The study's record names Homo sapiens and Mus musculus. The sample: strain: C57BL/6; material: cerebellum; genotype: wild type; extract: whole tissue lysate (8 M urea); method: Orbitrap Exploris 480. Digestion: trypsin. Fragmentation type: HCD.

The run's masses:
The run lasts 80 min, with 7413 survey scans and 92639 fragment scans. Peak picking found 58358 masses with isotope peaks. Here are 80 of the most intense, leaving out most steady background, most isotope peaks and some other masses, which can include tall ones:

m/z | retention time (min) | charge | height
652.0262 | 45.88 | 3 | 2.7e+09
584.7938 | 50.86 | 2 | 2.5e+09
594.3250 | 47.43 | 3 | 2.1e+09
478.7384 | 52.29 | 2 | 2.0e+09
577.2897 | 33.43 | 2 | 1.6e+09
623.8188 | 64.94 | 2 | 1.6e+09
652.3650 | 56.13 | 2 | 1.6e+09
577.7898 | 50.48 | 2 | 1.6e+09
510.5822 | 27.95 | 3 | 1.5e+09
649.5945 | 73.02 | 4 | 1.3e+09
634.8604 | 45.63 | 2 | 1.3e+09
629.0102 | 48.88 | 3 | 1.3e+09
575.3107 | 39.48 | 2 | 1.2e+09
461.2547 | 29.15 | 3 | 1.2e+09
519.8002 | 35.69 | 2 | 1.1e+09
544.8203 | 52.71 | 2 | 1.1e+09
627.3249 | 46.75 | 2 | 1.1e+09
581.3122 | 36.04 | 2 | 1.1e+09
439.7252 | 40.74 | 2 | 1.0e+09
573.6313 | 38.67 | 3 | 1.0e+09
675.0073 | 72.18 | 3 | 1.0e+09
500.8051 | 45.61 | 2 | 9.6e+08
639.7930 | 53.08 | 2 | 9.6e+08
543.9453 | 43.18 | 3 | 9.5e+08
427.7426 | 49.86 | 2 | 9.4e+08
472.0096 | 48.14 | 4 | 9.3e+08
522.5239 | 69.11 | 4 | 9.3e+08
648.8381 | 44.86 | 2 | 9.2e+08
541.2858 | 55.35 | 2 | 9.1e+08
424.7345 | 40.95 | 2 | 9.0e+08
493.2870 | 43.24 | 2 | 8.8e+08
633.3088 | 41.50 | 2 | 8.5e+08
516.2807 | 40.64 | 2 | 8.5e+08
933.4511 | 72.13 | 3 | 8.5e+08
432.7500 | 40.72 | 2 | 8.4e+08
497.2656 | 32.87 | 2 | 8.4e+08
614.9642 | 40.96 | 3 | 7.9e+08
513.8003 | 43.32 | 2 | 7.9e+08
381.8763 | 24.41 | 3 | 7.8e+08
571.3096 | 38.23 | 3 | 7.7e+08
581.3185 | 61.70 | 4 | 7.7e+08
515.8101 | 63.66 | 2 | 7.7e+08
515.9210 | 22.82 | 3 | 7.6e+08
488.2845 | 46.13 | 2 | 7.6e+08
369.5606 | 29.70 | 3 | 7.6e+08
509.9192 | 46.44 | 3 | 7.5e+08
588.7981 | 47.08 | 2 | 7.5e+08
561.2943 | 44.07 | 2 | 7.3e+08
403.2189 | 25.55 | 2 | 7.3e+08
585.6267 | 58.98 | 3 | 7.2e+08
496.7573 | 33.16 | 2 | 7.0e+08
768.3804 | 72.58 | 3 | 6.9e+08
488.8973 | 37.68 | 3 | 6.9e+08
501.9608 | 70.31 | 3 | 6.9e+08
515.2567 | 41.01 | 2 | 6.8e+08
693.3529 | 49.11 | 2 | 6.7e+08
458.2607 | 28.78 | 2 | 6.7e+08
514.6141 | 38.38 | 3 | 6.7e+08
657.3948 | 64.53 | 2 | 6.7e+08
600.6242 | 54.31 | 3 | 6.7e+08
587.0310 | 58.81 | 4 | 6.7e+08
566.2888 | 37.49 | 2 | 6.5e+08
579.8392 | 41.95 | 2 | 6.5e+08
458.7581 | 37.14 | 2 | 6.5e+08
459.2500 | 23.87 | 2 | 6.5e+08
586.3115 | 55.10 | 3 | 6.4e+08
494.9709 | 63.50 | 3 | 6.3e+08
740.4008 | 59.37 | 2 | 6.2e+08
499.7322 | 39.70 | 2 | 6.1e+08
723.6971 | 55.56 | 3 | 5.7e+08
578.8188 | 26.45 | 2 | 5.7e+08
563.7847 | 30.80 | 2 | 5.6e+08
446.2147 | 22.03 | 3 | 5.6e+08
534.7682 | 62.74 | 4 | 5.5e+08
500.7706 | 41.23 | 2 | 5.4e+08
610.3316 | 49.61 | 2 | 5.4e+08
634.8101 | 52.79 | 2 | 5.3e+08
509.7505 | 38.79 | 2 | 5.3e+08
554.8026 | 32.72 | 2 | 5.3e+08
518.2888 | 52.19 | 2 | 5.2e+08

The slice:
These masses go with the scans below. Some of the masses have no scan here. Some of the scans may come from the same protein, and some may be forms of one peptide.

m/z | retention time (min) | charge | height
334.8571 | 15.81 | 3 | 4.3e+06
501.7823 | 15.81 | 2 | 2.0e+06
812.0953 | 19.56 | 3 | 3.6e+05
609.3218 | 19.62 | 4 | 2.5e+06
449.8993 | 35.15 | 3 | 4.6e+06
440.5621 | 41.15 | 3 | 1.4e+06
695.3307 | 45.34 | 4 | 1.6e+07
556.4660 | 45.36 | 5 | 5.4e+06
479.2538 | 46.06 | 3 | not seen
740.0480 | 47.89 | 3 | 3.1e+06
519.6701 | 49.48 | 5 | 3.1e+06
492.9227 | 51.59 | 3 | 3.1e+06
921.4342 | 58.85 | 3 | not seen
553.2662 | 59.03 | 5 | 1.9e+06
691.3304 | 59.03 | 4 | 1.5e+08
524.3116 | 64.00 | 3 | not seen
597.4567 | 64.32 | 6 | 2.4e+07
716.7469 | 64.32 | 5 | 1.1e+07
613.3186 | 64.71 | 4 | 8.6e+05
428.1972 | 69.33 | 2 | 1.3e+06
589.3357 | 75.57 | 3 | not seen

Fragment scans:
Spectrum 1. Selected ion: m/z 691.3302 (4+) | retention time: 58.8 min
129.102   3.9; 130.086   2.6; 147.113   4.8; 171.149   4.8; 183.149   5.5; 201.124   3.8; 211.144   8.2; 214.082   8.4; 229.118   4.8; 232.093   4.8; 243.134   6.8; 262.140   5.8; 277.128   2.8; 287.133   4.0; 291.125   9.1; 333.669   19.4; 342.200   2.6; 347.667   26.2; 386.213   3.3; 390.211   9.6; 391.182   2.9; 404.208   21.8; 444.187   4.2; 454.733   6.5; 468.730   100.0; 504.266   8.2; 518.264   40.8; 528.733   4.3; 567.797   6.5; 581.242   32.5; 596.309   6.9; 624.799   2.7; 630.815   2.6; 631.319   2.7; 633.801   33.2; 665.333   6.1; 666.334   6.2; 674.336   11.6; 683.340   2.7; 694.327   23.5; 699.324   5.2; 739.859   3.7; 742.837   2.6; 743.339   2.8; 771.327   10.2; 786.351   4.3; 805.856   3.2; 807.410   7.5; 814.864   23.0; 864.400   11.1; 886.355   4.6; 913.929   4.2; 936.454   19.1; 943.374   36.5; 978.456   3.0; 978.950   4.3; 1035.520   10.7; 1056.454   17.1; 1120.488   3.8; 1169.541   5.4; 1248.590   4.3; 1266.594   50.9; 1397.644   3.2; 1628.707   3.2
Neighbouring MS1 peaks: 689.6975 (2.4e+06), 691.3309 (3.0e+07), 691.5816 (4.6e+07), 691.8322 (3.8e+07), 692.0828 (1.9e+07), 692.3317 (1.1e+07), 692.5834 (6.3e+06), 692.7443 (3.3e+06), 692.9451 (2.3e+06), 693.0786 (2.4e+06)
Call: DGRDHIIEVVGSSMPLIGDHQDEDK, confident
Ions assigned:
b8(2+)	468.730
y11	1266.594
b9(2+)	518.264
y8	943.374
y11(2+)	633.801
b5	581.242
b6(2+)	347.667
b6	694.327
y15(2+)	814.864
b7(2+)	404.208
b8	936.454
y9	1056.454
b13-18(2+)	674.336
y16(2+)	864.400
b9	1035.520
y6	771.327
b5(2+)	291.125
b4-17(2+)	214.082
int(PL)	211.144
b7	807.410
b11(2+)	596.309
int(IE)	243.134
b10(2+)	567.797
a6	666.334
y2	262.140
int(PL-28)	183.149
y10	1169.541
y12(2+)	699.324
y1	147.113
int(GSS)	232.093
int(EV)	229.118
y7	886.355
y18(2+) iso1	978.950
y14(2+)	786.351
y11-18	1248.590
y9(2+)	528.733
b4	444.187
y17(2+)	913.929
y1-18	129.102
int(EV-28)	201.124
b14-18(2+)	739.859
y15	1628.707
y12	1397.644
y15-18(2+)	805.856
y18(2+)	978.456
y3	391.182
y13(2+) iso1	743.339
b13(2+)	683.340
y11-18(2+)	624.799
b12-18(2+) iso1	631.319
y1-17	130.086
y13(2+)	742.837
b12-18(2+)	630.815
int(IEV)	342.200

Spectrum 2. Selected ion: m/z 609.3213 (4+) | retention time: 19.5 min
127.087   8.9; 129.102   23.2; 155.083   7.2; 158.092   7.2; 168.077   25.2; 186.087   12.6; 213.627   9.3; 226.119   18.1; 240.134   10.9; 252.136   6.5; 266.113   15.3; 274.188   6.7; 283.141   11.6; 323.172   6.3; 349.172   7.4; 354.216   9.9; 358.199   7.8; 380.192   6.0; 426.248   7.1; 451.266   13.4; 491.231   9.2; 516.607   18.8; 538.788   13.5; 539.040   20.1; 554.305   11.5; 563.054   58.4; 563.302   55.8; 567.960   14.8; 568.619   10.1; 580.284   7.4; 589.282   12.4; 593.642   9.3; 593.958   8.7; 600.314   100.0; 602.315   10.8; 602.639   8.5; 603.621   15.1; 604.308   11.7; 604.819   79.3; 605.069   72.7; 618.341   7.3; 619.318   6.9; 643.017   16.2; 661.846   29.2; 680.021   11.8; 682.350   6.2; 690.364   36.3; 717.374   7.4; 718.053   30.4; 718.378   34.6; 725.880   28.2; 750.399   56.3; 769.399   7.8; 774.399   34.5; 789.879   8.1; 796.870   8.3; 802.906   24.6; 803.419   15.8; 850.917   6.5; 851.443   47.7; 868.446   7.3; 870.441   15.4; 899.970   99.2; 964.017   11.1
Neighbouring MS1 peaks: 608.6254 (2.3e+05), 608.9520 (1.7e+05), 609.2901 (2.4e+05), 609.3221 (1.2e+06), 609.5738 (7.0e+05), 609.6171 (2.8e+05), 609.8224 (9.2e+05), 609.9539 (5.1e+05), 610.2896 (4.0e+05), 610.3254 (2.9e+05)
Call: QGPPQKPPGPAGPTRQASQAGPGPR, confident
Ions assigned:
y19(3+)	600.314
y19(2+)	899.970
precursor-18(4+)	604.819
precursor-17(4+)	605.069
y23(4+)	563.054
y23(3+)	750.399
y23(4+) iso1	563.302
y18(2+)	851.443
y14(2+)	690.364
y16(2+)	774.399
y22(3+)	718.053
y13(2+)	661.846
y15(2+)	725.880
b2-18	168.077
y17(2+)	802.906
y22(4+) iso1	539.040
y16(3+)	516.607
int(PQ)	226.119
y20(3+)	643.017
b9-17	870.441
b3-17	266.113
y18(3+)	567.960
y22(4+)	538.788
int(PPQK)	451.266
b2	186.087
y12-18(2+)	604.308
b3	283.141
y6	554.305
y20(2+)	964.017
int(PQK)	354.216
y4(2+)	213.627
b5-17	491.231
int(GP-28)	127.087
b7-18(2+)	358.199
y8	769.399
y15-17(2+)	717.374
b18-17(2+)	868.446
b6-18	618.341
a2	158.092
int(GP)	155.083
y4	426.248
b6-17	619.318
int(GPP)	252.136
int(PPQ)	323.172
b4	380.192

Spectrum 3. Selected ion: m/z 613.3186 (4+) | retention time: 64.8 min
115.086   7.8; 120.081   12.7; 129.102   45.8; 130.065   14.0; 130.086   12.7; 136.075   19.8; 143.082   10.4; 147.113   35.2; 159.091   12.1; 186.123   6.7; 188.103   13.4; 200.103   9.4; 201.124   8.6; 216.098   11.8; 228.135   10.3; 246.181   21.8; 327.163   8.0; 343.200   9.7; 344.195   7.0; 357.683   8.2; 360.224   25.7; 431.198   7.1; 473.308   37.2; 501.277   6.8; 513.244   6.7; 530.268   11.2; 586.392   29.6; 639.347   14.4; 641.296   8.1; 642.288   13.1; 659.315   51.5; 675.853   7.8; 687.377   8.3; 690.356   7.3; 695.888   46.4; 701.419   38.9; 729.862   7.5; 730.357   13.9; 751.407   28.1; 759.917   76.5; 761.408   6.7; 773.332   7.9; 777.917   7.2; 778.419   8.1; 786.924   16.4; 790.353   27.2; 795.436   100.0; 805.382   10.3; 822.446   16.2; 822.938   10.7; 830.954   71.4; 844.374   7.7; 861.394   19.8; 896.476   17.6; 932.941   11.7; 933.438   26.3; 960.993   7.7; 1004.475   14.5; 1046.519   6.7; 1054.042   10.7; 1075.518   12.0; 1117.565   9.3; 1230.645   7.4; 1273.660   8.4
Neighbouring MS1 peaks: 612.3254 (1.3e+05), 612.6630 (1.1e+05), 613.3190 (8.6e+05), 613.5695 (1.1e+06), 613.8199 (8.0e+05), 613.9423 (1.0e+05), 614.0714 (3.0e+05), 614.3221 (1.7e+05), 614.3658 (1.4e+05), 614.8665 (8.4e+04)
Call: NTKWEMAAQLREYQDLLNVK, confident
Ions assigned:
y13(2+)	795.436
y12(2+)	759.917
y14(2+)	830.954
b5	659.315
y11(2+)	695.888
y1-18	129.102
y6	701.419
y4	473.308
y1	147.113
y5	586.392
y12-17(2+)	751.407
b6	790.353
y3	360.224
y2	246.181
Y immonium	136.075
b7	861.394
y15(2+)	896.476
y13-17(2+)	786.924
y14-17(2+)	822.446
y10(2+)	639.347
a2	188.103
b5-17	642.288
y1-17	130.086
W immonium	159.091
b2	216.098
b15(2+)	932.941
b4	530.268
y17(2+)	1054.042
int(AA)	143.082
int(LN)	228.135
y3-17	343.200
int(AQ)	200.103
y11-17(2+)	687.377
b3-17	327.163
b6-17	773.332
int(AA-28)	115.086
y16(2+)	960.993
b7-17	844.374
b12(2+)	729.862
b7(2+)	431.198
b3	344.195
b4-17	513.244

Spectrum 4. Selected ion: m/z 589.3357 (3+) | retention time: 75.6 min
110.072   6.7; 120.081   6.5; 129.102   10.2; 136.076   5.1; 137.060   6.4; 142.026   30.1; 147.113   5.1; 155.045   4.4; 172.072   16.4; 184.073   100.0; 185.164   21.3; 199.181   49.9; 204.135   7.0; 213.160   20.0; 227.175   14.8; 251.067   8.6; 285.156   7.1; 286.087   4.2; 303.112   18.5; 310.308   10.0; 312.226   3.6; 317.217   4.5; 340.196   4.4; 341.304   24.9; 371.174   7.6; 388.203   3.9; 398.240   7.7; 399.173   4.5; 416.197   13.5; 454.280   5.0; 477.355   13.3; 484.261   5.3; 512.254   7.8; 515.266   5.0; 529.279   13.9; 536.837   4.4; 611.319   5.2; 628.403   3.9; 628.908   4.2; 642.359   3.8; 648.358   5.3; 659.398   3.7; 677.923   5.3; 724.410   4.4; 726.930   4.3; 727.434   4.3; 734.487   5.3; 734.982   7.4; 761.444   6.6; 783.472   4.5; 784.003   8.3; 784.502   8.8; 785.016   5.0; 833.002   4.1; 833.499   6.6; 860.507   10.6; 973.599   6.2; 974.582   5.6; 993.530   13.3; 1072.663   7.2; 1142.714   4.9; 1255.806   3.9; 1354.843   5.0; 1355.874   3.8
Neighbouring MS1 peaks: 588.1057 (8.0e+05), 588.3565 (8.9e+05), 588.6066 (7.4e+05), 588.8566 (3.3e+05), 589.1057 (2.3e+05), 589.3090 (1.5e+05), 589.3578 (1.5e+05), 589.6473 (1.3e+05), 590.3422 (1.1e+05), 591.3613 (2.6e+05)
Call: LTTDFNVIVQALSKSK via the M+2 peak, likely
Ions assigned:
y8	860.507
y1-18	129.102
y10	1072.663
y7	761.444
F immonium	120.081
y9	973.599
y1	147.113
y10(2+)	536.837

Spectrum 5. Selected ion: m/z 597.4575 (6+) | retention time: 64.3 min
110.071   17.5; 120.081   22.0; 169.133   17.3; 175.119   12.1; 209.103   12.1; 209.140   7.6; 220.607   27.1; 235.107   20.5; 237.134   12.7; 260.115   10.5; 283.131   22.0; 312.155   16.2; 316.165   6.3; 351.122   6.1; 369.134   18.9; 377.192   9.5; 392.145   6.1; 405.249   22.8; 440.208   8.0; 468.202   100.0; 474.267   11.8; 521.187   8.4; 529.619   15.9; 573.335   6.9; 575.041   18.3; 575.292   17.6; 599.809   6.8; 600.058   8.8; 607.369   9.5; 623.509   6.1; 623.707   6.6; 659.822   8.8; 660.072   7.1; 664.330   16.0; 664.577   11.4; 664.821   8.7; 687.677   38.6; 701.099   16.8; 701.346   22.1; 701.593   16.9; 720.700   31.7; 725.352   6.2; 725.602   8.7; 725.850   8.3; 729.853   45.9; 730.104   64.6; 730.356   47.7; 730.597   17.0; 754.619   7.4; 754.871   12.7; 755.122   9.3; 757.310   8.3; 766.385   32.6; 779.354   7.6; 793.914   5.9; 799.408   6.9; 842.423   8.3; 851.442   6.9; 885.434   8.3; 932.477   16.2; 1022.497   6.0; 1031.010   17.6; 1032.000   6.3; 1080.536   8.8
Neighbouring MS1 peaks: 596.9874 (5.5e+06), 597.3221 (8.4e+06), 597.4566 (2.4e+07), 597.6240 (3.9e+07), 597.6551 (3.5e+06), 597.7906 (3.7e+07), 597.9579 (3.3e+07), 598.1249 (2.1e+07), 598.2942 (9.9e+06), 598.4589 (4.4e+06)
Call: HAC(+57.02)VPVDFEEVHVSSNADEEDIRNAIMAIRR, confident
Ions assigned:
b4	468.202
y18(3+)	687.677
y20(3+)	766.385
y19(3+)	720.700
y10(3+)	405.249
F immonium	120.081
b5(2+)	283.131
b3	369.134
y18(2+)	1031.010
H immonium	110.071
int(PVD)	312.155
b6	664.330
y13(3+)	529.619
int(VH)	237.134
y1	175.119
b2	209.103
y10(2+)	607.369
y19(2+)	1080.536
int(DFEE)	521.187
y23(3+)	885.434
y22(3+)	842.423
a4	440.208
b7	779.354
int(VH-28)	209.140
y14(2+)	851.442
y21(3+)	799.408
b3-18	351.122
int(DFE)	392.145
y18-17(2+)	1022.497

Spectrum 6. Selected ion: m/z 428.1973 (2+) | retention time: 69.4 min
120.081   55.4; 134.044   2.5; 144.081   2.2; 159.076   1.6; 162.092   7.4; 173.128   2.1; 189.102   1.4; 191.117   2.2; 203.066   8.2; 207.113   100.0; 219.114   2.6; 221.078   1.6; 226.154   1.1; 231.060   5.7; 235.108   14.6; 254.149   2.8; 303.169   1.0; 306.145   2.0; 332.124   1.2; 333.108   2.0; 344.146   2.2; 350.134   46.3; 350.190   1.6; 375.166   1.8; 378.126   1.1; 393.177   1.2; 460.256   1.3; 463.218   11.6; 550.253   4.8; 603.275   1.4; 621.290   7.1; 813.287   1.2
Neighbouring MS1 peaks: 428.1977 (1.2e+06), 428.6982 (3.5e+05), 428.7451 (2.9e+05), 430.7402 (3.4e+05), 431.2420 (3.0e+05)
Call: SFASLFS(-18.01)D, likely / SFASLFSD(-18.01), unlikely
Ions assigned, taking the likeliest candidate:
a2	207.113
F immonium	120.081
y3	350.134
b2	235.108
y4	463.218
y2	203.066
y6	621.290
y5	550.253
int(FA)	219.114
y1	134.044
int(FA-28)	191.117
b3	306.145
b4-18	375.166
int(AS)	159.076
y6-18	603.275
b4	393.177
y3-18	332.124

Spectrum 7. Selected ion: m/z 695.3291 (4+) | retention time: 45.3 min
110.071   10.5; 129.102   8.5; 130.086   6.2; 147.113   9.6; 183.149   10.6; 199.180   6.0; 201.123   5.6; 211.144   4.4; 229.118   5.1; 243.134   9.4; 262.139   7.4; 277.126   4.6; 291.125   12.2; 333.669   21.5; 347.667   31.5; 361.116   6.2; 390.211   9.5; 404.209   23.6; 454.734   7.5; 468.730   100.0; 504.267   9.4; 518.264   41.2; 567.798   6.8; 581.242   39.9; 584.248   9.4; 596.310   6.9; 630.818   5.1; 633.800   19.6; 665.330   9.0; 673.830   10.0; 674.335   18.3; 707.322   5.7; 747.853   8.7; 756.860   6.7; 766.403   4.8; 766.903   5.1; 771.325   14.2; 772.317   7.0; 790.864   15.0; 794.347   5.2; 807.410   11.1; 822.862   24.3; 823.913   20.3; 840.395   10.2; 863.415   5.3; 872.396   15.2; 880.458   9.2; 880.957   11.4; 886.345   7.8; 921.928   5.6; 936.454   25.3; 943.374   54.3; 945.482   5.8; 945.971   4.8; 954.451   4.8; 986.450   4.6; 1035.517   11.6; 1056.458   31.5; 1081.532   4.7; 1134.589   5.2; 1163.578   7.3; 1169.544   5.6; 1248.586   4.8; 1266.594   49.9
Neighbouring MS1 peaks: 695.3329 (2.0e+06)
Relative to scan 1, the neutral mass is about 16.00 Da heavier. Recurring here: that scan's y2, y6, y7, y8, y9, y10, y11 and y11(2+). Moved by the same mass, divided by the ion's charge: scan 1's y12(2+) to 707.322, y14(2+) to 794.347, y15(2+) to 822.862, y16(2+) to 872.396, y17(2+) to 921.928.
Call: DGRDHIIEVVGSSM(+15.99)PLIGDHQDEDK, confident
Ions assigned:
b8(2+)	468.730
y8	943.374
y11	1266.594
b9(2+)	518.264
b5	581.242
y9	1056.458
b6(2+)	347.667
b8	936.454
y15(2+)	822.862
b7(2+)	404.209
y11(2+)	633.800
b13-18(2+)	674.335
y16(2+)	872.396
y15-64(2+)	790.864
y6	771.325
b5(2+)	291.125
b9	1035.517
b7	807.410
int(PL-28)	183.149
H immonium	110.071
y16-64(2+)	840.395
y1	147.113
int(IE)	243.134
b14-18(2+)	747.853
y1-18	129.102
y7	886.345
y2	262.139
b11(2+)	596.310
b10(2+)	567.798
b14(2+)	756.860
y1-17	130.086
y12(2+)	707.322
int(EV-28)	201.123
y10	1169.544
y17(2+)	921.928
b10	1134.589
y14(2+)	794.347
b12-18(2+)	630.818
int(EV)	229.118
y18-64(2+)	954.451
y11-18	1248.586
y18(2+)	986.450
int(PL)	211.144

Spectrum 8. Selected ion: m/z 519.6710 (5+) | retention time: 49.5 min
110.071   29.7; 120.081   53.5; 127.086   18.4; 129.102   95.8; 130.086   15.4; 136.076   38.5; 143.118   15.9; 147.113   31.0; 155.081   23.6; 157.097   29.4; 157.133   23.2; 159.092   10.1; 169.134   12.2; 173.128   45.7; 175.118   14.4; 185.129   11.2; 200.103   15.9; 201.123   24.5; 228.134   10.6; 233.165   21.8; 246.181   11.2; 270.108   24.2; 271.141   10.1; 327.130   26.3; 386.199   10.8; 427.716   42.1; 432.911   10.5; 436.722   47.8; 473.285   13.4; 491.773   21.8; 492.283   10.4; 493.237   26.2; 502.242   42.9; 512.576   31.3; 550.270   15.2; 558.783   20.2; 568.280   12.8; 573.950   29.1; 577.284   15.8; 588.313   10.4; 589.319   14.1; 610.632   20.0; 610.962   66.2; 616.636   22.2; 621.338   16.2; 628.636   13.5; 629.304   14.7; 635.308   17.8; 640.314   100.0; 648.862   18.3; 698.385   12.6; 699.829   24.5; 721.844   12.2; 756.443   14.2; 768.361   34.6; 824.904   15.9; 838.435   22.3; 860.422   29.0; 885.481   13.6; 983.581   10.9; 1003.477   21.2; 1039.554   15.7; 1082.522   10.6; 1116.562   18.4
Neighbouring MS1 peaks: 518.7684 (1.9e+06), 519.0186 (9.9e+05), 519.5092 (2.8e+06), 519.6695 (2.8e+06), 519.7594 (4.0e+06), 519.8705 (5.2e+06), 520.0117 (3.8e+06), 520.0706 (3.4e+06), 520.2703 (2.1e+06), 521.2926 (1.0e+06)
Call: YGGRHTVTMIPGDGIGPELM(+15.99)LHVK, probable
Ions assigned:
y1-18	129.102
b8(2+)	436.722
b9(2+)	502.242
b8-18(2+)	427.716
Y immonium	136.076
y1	147.113
H immonium	110.071
int(PGDG)	327.130
b9-18(2+)	493.237
int(PGD)	270.108
y8(2+)	491.773
b9	1003.477
b10(2+)	558.783
b10	1116.562
y9	1039.554
y1-17	130.086
b10-17(2+)	550.270
y6	756.443
y7	885.481
b14(2+)	721.844
y2	246.181
b7(2+)	386.199
int(GIG)	228.134

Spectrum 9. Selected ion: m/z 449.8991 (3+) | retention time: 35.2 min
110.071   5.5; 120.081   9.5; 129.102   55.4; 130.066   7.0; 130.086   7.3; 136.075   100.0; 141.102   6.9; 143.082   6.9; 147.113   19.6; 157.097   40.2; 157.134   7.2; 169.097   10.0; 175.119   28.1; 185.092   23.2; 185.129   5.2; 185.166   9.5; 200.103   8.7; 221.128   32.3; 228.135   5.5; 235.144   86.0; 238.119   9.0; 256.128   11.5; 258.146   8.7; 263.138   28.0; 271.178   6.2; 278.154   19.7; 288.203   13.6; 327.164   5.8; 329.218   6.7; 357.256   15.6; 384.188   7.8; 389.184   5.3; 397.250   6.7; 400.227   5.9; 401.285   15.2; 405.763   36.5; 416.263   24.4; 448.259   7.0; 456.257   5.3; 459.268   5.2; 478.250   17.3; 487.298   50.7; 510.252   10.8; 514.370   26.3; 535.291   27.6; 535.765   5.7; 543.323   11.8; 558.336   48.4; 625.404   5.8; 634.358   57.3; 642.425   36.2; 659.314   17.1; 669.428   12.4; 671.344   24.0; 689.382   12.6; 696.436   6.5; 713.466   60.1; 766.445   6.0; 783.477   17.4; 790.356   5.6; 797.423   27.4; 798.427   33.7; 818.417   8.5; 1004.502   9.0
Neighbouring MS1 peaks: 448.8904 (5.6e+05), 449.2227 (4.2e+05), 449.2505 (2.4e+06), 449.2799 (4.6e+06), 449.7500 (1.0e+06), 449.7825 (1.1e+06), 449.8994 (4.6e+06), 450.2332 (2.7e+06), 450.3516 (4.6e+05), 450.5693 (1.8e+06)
Call: NTKWEMAAQLR, confident
Ions assigned:
y4	487.298
y5	558.336
y1	175.119
y3	416.263
b5	659.314
y2	288.203
y6	689.382
y8	1004.502
y7	818.417
y2-17	271.178
b3-17	327.164
b6	790.356
Likely also present: SPAQILLR, 2+, precursor 449.28. Ions: b2 185.092, b3 256.128, b4 384.188, y3 401.285, y4 514.370, y5 642.425, y6 713.466

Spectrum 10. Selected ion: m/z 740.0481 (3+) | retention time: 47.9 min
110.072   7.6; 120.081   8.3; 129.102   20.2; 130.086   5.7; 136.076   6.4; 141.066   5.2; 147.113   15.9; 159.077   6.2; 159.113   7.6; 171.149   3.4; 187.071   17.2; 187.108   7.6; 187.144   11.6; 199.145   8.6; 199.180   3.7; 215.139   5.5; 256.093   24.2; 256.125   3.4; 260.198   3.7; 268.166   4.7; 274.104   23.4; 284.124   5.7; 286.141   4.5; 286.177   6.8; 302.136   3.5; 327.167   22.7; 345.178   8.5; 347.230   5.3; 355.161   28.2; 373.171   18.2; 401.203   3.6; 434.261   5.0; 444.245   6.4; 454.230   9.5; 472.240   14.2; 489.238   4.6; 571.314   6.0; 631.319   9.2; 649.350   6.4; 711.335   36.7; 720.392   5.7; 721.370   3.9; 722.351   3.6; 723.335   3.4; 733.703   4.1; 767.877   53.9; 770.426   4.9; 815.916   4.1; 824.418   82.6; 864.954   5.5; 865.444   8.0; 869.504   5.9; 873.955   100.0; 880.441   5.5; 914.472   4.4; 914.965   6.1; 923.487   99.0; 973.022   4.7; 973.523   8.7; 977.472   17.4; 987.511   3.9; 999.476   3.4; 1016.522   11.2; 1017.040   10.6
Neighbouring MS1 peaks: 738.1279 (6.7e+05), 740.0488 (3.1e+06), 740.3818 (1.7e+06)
Call: ADSVVVLLC(+57.02)RQPC(+57.02)ASQSSLK, confident
Ions assigned:
y15(2+)	873.955
y16(2+)	923.487
y14(2+)	824.418
y13(2+)	767.877
y12(2+)	711.335
b4-18	355.161
b3-18	256.093
b3	274.104
y1-18	129.102
b4	373.171
y9	977.472
b2	187.071
y1	147.113
b5	472.240
b5-18	454.230
y11(2+)	631.319
y17(2+) iso1	973.523
int(VV)	199.145
a4	345.178
y15-17(2+)	865.444
int(SV-28)	159.113
int(SV)	187.108
int(SVV)	286.177
a5	444.245
y6	649.350
a2	159.077
y16-17(2+)	914.965
b6	571.314
y7	720.392
y1-17	130.086
int(DSV-18)	284.124
y15-18(2+)	864.954
y3	347.230
y4	434.261
y17(2+)	973.022
int(SVV-18)	268.166
y9(2+)	489.238
y16-18(2+)	914.472
y2	260.198
int(DSVV)	401.203
int(DSV)	302.136
int(VV-28)	171.149

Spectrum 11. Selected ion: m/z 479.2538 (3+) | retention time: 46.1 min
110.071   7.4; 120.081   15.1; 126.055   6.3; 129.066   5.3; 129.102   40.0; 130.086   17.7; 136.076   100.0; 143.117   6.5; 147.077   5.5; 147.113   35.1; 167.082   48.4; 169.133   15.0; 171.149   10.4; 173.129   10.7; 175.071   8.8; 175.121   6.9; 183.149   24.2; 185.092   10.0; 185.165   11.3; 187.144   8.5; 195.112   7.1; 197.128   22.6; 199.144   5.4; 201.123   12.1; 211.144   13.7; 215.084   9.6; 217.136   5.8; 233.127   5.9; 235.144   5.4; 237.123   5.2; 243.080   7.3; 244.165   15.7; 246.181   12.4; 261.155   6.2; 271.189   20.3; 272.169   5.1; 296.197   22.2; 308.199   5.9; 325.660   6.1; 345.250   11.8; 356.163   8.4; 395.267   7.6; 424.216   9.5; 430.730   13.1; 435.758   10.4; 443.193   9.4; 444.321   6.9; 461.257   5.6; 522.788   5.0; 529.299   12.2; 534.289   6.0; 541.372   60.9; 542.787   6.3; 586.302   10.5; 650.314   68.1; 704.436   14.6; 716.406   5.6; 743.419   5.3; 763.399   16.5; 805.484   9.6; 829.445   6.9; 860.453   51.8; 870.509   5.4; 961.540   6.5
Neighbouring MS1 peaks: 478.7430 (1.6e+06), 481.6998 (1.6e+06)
Call: (-18.01)-EMLSSTTYPVVVK, likely
Ions assigned:
Y immonium	136.076
y5	541.372
y1-18	129.102
y1	147.113
int(PVV)	296.197
y5(2+)	271.189
y1-17	130.086
y6	704.436
y2	246.181
y3	345.250
y3(2+)	173.129
a2	215.084
y7	805.484
b4	443.193
b3	356.163
int(PVVV)	395.267
b2	243.080
y4	444.321

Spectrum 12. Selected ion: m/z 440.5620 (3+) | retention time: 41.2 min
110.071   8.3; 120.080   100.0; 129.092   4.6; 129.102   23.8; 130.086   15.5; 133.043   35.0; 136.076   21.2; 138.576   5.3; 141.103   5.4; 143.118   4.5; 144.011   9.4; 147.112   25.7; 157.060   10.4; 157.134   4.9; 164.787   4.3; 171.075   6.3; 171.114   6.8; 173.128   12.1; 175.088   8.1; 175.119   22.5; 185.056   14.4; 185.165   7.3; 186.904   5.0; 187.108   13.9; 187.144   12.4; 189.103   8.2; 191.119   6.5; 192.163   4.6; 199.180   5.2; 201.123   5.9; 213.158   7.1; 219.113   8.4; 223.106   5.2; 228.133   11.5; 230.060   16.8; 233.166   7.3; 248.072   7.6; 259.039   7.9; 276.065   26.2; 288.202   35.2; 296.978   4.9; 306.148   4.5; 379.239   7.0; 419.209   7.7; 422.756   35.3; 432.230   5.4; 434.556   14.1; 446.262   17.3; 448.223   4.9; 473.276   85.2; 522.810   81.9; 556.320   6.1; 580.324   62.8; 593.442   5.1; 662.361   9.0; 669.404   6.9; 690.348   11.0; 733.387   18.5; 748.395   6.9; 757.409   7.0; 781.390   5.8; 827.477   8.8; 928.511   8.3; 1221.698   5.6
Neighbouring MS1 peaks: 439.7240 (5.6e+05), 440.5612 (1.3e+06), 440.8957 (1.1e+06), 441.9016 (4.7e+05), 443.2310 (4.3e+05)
Call: C(+57.02)DVTSALREIR, confident
Ions assigned:
y8(2+)	473.276
y9(2+)	522.810
y10(2+)	580.324
y7(2+)	422.756
y2	288.202
a1	133.043
b2	276.065
y1	175.119
precursor-18(3+)	434.556
int(VT-28)	173.128
y7-17	827.477
y8-17	928.511
a2	248.072
y6(2+)	379.239
y5-17	669.404
y4-17	556.320
int(VT)	201.123

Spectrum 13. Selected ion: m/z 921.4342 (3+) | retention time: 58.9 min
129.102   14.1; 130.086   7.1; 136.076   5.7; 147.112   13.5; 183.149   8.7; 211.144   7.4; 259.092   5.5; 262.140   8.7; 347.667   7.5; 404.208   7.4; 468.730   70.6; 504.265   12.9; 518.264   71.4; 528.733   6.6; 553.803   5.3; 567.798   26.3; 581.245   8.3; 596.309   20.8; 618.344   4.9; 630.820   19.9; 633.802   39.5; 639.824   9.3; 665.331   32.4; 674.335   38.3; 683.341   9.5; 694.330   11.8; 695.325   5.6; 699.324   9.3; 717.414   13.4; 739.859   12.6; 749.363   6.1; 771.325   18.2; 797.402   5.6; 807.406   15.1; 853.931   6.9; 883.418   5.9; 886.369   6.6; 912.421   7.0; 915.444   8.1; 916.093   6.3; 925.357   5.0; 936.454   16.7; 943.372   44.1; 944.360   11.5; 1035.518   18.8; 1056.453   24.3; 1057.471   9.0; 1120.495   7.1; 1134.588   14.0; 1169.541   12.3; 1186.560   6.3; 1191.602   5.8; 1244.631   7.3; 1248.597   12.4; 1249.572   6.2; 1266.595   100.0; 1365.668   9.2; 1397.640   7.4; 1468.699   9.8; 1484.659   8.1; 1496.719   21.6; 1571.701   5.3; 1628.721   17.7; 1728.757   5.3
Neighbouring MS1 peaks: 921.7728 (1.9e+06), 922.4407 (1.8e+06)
Same neutral mass as scan 1, at another charge and at about the same time. The peaks in common include that scan's y9, y9(2+), y10, y11, y11(2+), y12, y12(2+) and y15.
Call: DGRDHIIEVVGSSMPLIGDHQDEDK, probable
Ions assigned:
y11	1266.595
b9(2+)	518.264
b8(2+)	468.730
y8	943.372
y11(2+)	633.802
b13-18(2+)	674.335
b10(2+)	567.798
y9	1056.453
b14	1496.719
b11(2+)	596.309
b12-18(2+)	630.820
b9	1035.518
y6	771.325
y15	1628.721
b8	936.454
b7	807.406
y1-18	129.102
b10	1134.588
y1	147.112
b14-18(2+)	739.859
y11-18	1248.597
y10	1169.541
b6	694.330
b13(2+)	683.341
y12(2+)	699.324
b12(2+)	639.824
b13	1365.668
int(PL-28)	183.149
y2	262.140
b5	581.245
y13	1484.659
precursor-18(3+)	915.444
b6(2+)	347.667
int(PL)	211.144
y12	1397.640
b7(2+)	404.208
y1-17	130.086
b16(2+)	853.931
y9(2+)	528.733
b22(2+)	1186.560
y11-17	1249.572
b11	1191.602
y14	1571.701
y8-18	925.357

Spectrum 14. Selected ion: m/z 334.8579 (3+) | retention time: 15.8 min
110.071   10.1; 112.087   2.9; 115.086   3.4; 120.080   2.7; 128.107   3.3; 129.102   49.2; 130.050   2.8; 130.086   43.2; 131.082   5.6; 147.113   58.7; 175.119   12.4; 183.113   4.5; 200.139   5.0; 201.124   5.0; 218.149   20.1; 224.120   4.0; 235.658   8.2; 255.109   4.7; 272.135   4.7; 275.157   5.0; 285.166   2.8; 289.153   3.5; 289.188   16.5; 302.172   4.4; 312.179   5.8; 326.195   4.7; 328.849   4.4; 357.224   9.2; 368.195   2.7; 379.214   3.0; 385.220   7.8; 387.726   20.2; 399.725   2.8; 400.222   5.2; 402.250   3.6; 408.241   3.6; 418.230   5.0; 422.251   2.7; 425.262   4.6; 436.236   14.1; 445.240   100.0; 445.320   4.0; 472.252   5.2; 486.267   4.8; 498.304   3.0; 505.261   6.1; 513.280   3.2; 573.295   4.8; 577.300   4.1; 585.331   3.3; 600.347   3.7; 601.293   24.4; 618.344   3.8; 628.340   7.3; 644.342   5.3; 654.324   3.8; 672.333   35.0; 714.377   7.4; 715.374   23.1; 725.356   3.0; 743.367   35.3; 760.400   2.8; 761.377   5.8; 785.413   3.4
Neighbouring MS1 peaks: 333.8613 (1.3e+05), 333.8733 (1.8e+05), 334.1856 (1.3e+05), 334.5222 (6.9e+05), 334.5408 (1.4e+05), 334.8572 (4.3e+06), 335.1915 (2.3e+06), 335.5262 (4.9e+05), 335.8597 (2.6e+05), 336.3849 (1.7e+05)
Call: LDRLSEAAK, confident
Ions assigned:
y8(2+)	445.240
y1	147.113
y1-18	129.102
y1-17	130.086
y7(2+)	387.726
y2	218.149
y3	289.188
y8-18(2+)	436.236
a3	357.224
b3	385.220
b6	714.377
y5	505.261
y4-18	400.222
int(DRLS)	472.252
a2	201.124
y2-18	200.139
y4	418.230
int(RLSE)	486.267
int(DR)	272.135
precursor-18(3+)	328.849
y6	618.344
b7	785.413
b5	585.331
y7-17(2+)	379.214
b4	498.304
R-17 immonium	112.087
b3-17	368.195

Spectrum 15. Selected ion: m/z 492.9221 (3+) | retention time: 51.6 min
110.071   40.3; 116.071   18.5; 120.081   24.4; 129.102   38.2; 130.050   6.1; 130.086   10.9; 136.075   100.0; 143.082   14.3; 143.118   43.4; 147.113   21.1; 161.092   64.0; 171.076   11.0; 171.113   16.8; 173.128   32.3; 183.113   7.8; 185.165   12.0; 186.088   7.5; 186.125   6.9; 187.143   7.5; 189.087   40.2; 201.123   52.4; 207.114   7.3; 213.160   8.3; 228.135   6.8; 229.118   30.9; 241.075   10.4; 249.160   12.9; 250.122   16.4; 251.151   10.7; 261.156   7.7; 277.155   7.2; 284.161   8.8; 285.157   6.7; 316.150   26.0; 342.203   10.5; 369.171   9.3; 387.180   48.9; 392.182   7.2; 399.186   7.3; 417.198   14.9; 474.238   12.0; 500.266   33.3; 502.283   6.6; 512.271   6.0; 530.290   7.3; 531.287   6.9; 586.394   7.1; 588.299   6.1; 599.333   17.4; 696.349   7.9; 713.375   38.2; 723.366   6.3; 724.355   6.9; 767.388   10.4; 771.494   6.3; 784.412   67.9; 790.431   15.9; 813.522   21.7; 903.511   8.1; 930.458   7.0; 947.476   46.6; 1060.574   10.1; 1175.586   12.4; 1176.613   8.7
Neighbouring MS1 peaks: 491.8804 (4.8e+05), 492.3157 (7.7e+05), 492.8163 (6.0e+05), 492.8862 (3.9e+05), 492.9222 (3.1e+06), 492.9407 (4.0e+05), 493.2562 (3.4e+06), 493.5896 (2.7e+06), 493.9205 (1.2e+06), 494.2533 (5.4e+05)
Call: TSLDLYANVIHCK, confident
Ions assigned:
Y immonium	136.075
y7	784.412
a2	161.092
int(SL)	201.123
y3	387.180
y8	947.476
H immonium	110.071
b2	189.087
y1-18	129.102
y6	713.375
y4	500.266
int(SL-28)	173.128
int(LD)	229.118
int(SLD)	316.150
y1	147.113
y5	599.333
y2	250.122
b4	417.198
int(LY-28)	249.160
y10	1175.586
int(VI-28)	185.165
y8(2+)	474.238
b2-18	171.076
y1-17	130.086
int(IH)	251.151
int(LDL)	342.203
y7-17	767.388
int(HC)	241.075
y3-18	369.171
b3-18	284.161
int(VI)	213.160
y6-17	696.349
int(SL-18)	183.113
int(AN)	186.088
b4-18	399.186
int(DLY)	392.182
int(LY)	277.155
y8-17	930.458
int(ANV)	285.157
y10(2+)	588.299
b5-18	512.271

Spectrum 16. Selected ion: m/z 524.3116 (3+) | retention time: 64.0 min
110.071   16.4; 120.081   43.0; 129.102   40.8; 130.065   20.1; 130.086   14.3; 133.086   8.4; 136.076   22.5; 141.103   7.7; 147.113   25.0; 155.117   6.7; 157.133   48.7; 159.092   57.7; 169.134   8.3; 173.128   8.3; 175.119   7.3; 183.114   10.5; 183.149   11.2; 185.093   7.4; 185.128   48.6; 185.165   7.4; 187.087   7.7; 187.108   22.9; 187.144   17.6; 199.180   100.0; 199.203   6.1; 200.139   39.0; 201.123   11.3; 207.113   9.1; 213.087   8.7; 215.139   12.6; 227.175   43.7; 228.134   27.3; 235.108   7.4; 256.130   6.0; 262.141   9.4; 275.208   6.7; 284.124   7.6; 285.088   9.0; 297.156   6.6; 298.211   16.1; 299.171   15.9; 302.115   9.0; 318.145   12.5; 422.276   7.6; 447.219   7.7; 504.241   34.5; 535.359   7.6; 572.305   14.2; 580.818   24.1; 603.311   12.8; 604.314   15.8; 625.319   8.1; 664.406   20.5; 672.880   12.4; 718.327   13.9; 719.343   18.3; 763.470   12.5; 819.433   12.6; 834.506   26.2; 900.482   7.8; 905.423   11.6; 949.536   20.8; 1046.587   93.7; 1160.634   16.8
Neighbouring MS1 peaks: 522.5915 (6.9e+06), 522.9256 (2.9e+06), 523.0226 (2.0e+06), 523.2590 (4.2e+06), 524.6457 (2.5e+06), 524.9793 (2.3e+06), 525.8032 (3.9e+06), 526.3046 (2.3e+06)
Call: LLALNPDAVELFKK, confident
Ions assigned:
a2	199.180
y9	1046.587
int(LA-28)	157.133
int(LA)	185.128
b2	227.175
F immonium	120.081
y1-18	129.102
int(LN-28)	200.139
int(LN)	228.134
y7	834.506
y1	147.113
y10(2+)	580.818
y8	949.536
y5	664.406
y10	1160.634
b3	298.211
int(ALN)	299.171
y1-17	130.086
y10-17(2+)	572.305
y6	763.470
y12(2+)	672.880
int(PD)	213.087
int(PDAVEL)	625.319
int(PDA)	284.124
y3	422.276
y4	535.359
int(PD-28)	185.093
y2	275.208

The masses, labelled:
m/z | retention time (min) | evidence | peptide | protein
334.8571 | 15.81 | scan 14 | LDRLSEAAK | Nefh
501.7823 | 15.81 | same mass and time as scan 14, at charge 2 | LDRLSEAAK | Nefh
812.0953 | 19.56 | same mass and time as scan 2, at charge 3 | QGPPQKPPGPAGPTRQASQAGPGPR | Syn1
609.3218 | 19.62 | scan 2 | QGPPQKPPGPAGPTRQASQAGPGPR | Syn1
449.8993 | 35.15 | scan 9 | NTKWEMAAQLR | Nefh
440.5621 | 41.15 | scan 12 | C(+57.02)DVTSALREIR | Nefh
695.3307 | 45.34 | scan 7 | DGRDHIIEVVGSSM(+15.99)PLIGDHQDEDK | Syn1
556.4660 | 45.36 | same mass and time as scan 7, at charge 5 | DGRDHIIEVVGSSM(+15.99)PLIGDHQDEDK | Syn1
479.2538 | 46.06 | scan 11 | (-18.01)-EMLSSTTYPVVVK (uncertain) | Syn1, if the peptide is right
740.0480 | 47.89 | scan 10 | ADSVVVLLC(+57.02)RQPC(+57.02)ASQSSLK | Upf1
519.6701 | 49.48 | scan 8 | YGGRHTVTMIPGDGIGPELM(+15.99)LHVK | Idh3g
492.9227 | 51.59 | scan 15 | TSLDLYANVIHCK | Idh3g
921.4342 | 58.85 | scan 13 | DGRDHIIEVVGSSMPLIGDHQDEDK | Syn1
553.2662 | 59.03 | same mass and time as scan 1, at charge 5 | DGRDHIIEVVGSSMPLIGDHQDEDK | Syn1
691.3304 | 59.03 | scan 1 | DGRDHIIEVVGSSMPLIGDHQDEDK | Syn1
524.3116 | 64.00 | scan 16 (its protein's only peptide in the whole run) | LLALNPDAVELFKK | Ubac1 (rests on one peptide)
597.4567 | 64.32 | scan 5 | HAC(+57.02)VPVDFEEVHVSSNADEEDIRNAIMAIRR | Idh3g
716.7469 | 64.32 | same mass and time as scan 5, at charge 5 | HAC(+57.02)VPVDFEEVHVSSNADEEDIRNAIMAIRR | Idh3g
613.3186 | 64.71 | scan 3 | NTKWEMAAQLREYQDLLNVK | Nefh
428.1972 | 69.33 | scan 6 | SFASLFS(-18.01)D (site uncertain) | Syn1 (or a close relative)
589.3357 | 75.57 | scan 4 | LTTDFNVIVQALSKSK via the M+2 peak (uncertain) | Ssb, if the peptide is right

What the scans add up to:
- Scans 1, 2, 6, 7 and 13: 3 peptides of Synapsin-1 (Syn1, O88935). These scans cover residues 379-403, 588-612 and 699-706 of its 706 residues. 1 of the peptides could also come from a close relative. Scan 11 may belong here too.
- Scans 3, 9, 12 and 14: 4 peptides of Neurofilament heavy polypeptide (Nefh, P19246). These scans cover residues 263-273, 295-303 and 371-390 of its 1090 residues.
- Scans 5, 8 and 15: 3 peptides of Isocitrate dehydrogenase [NAD] subunit gamma 1, mitochondrial (Idh3g, P70404). These scans cover residues 51-74, 79-109 and 137-149 of its 393 residues.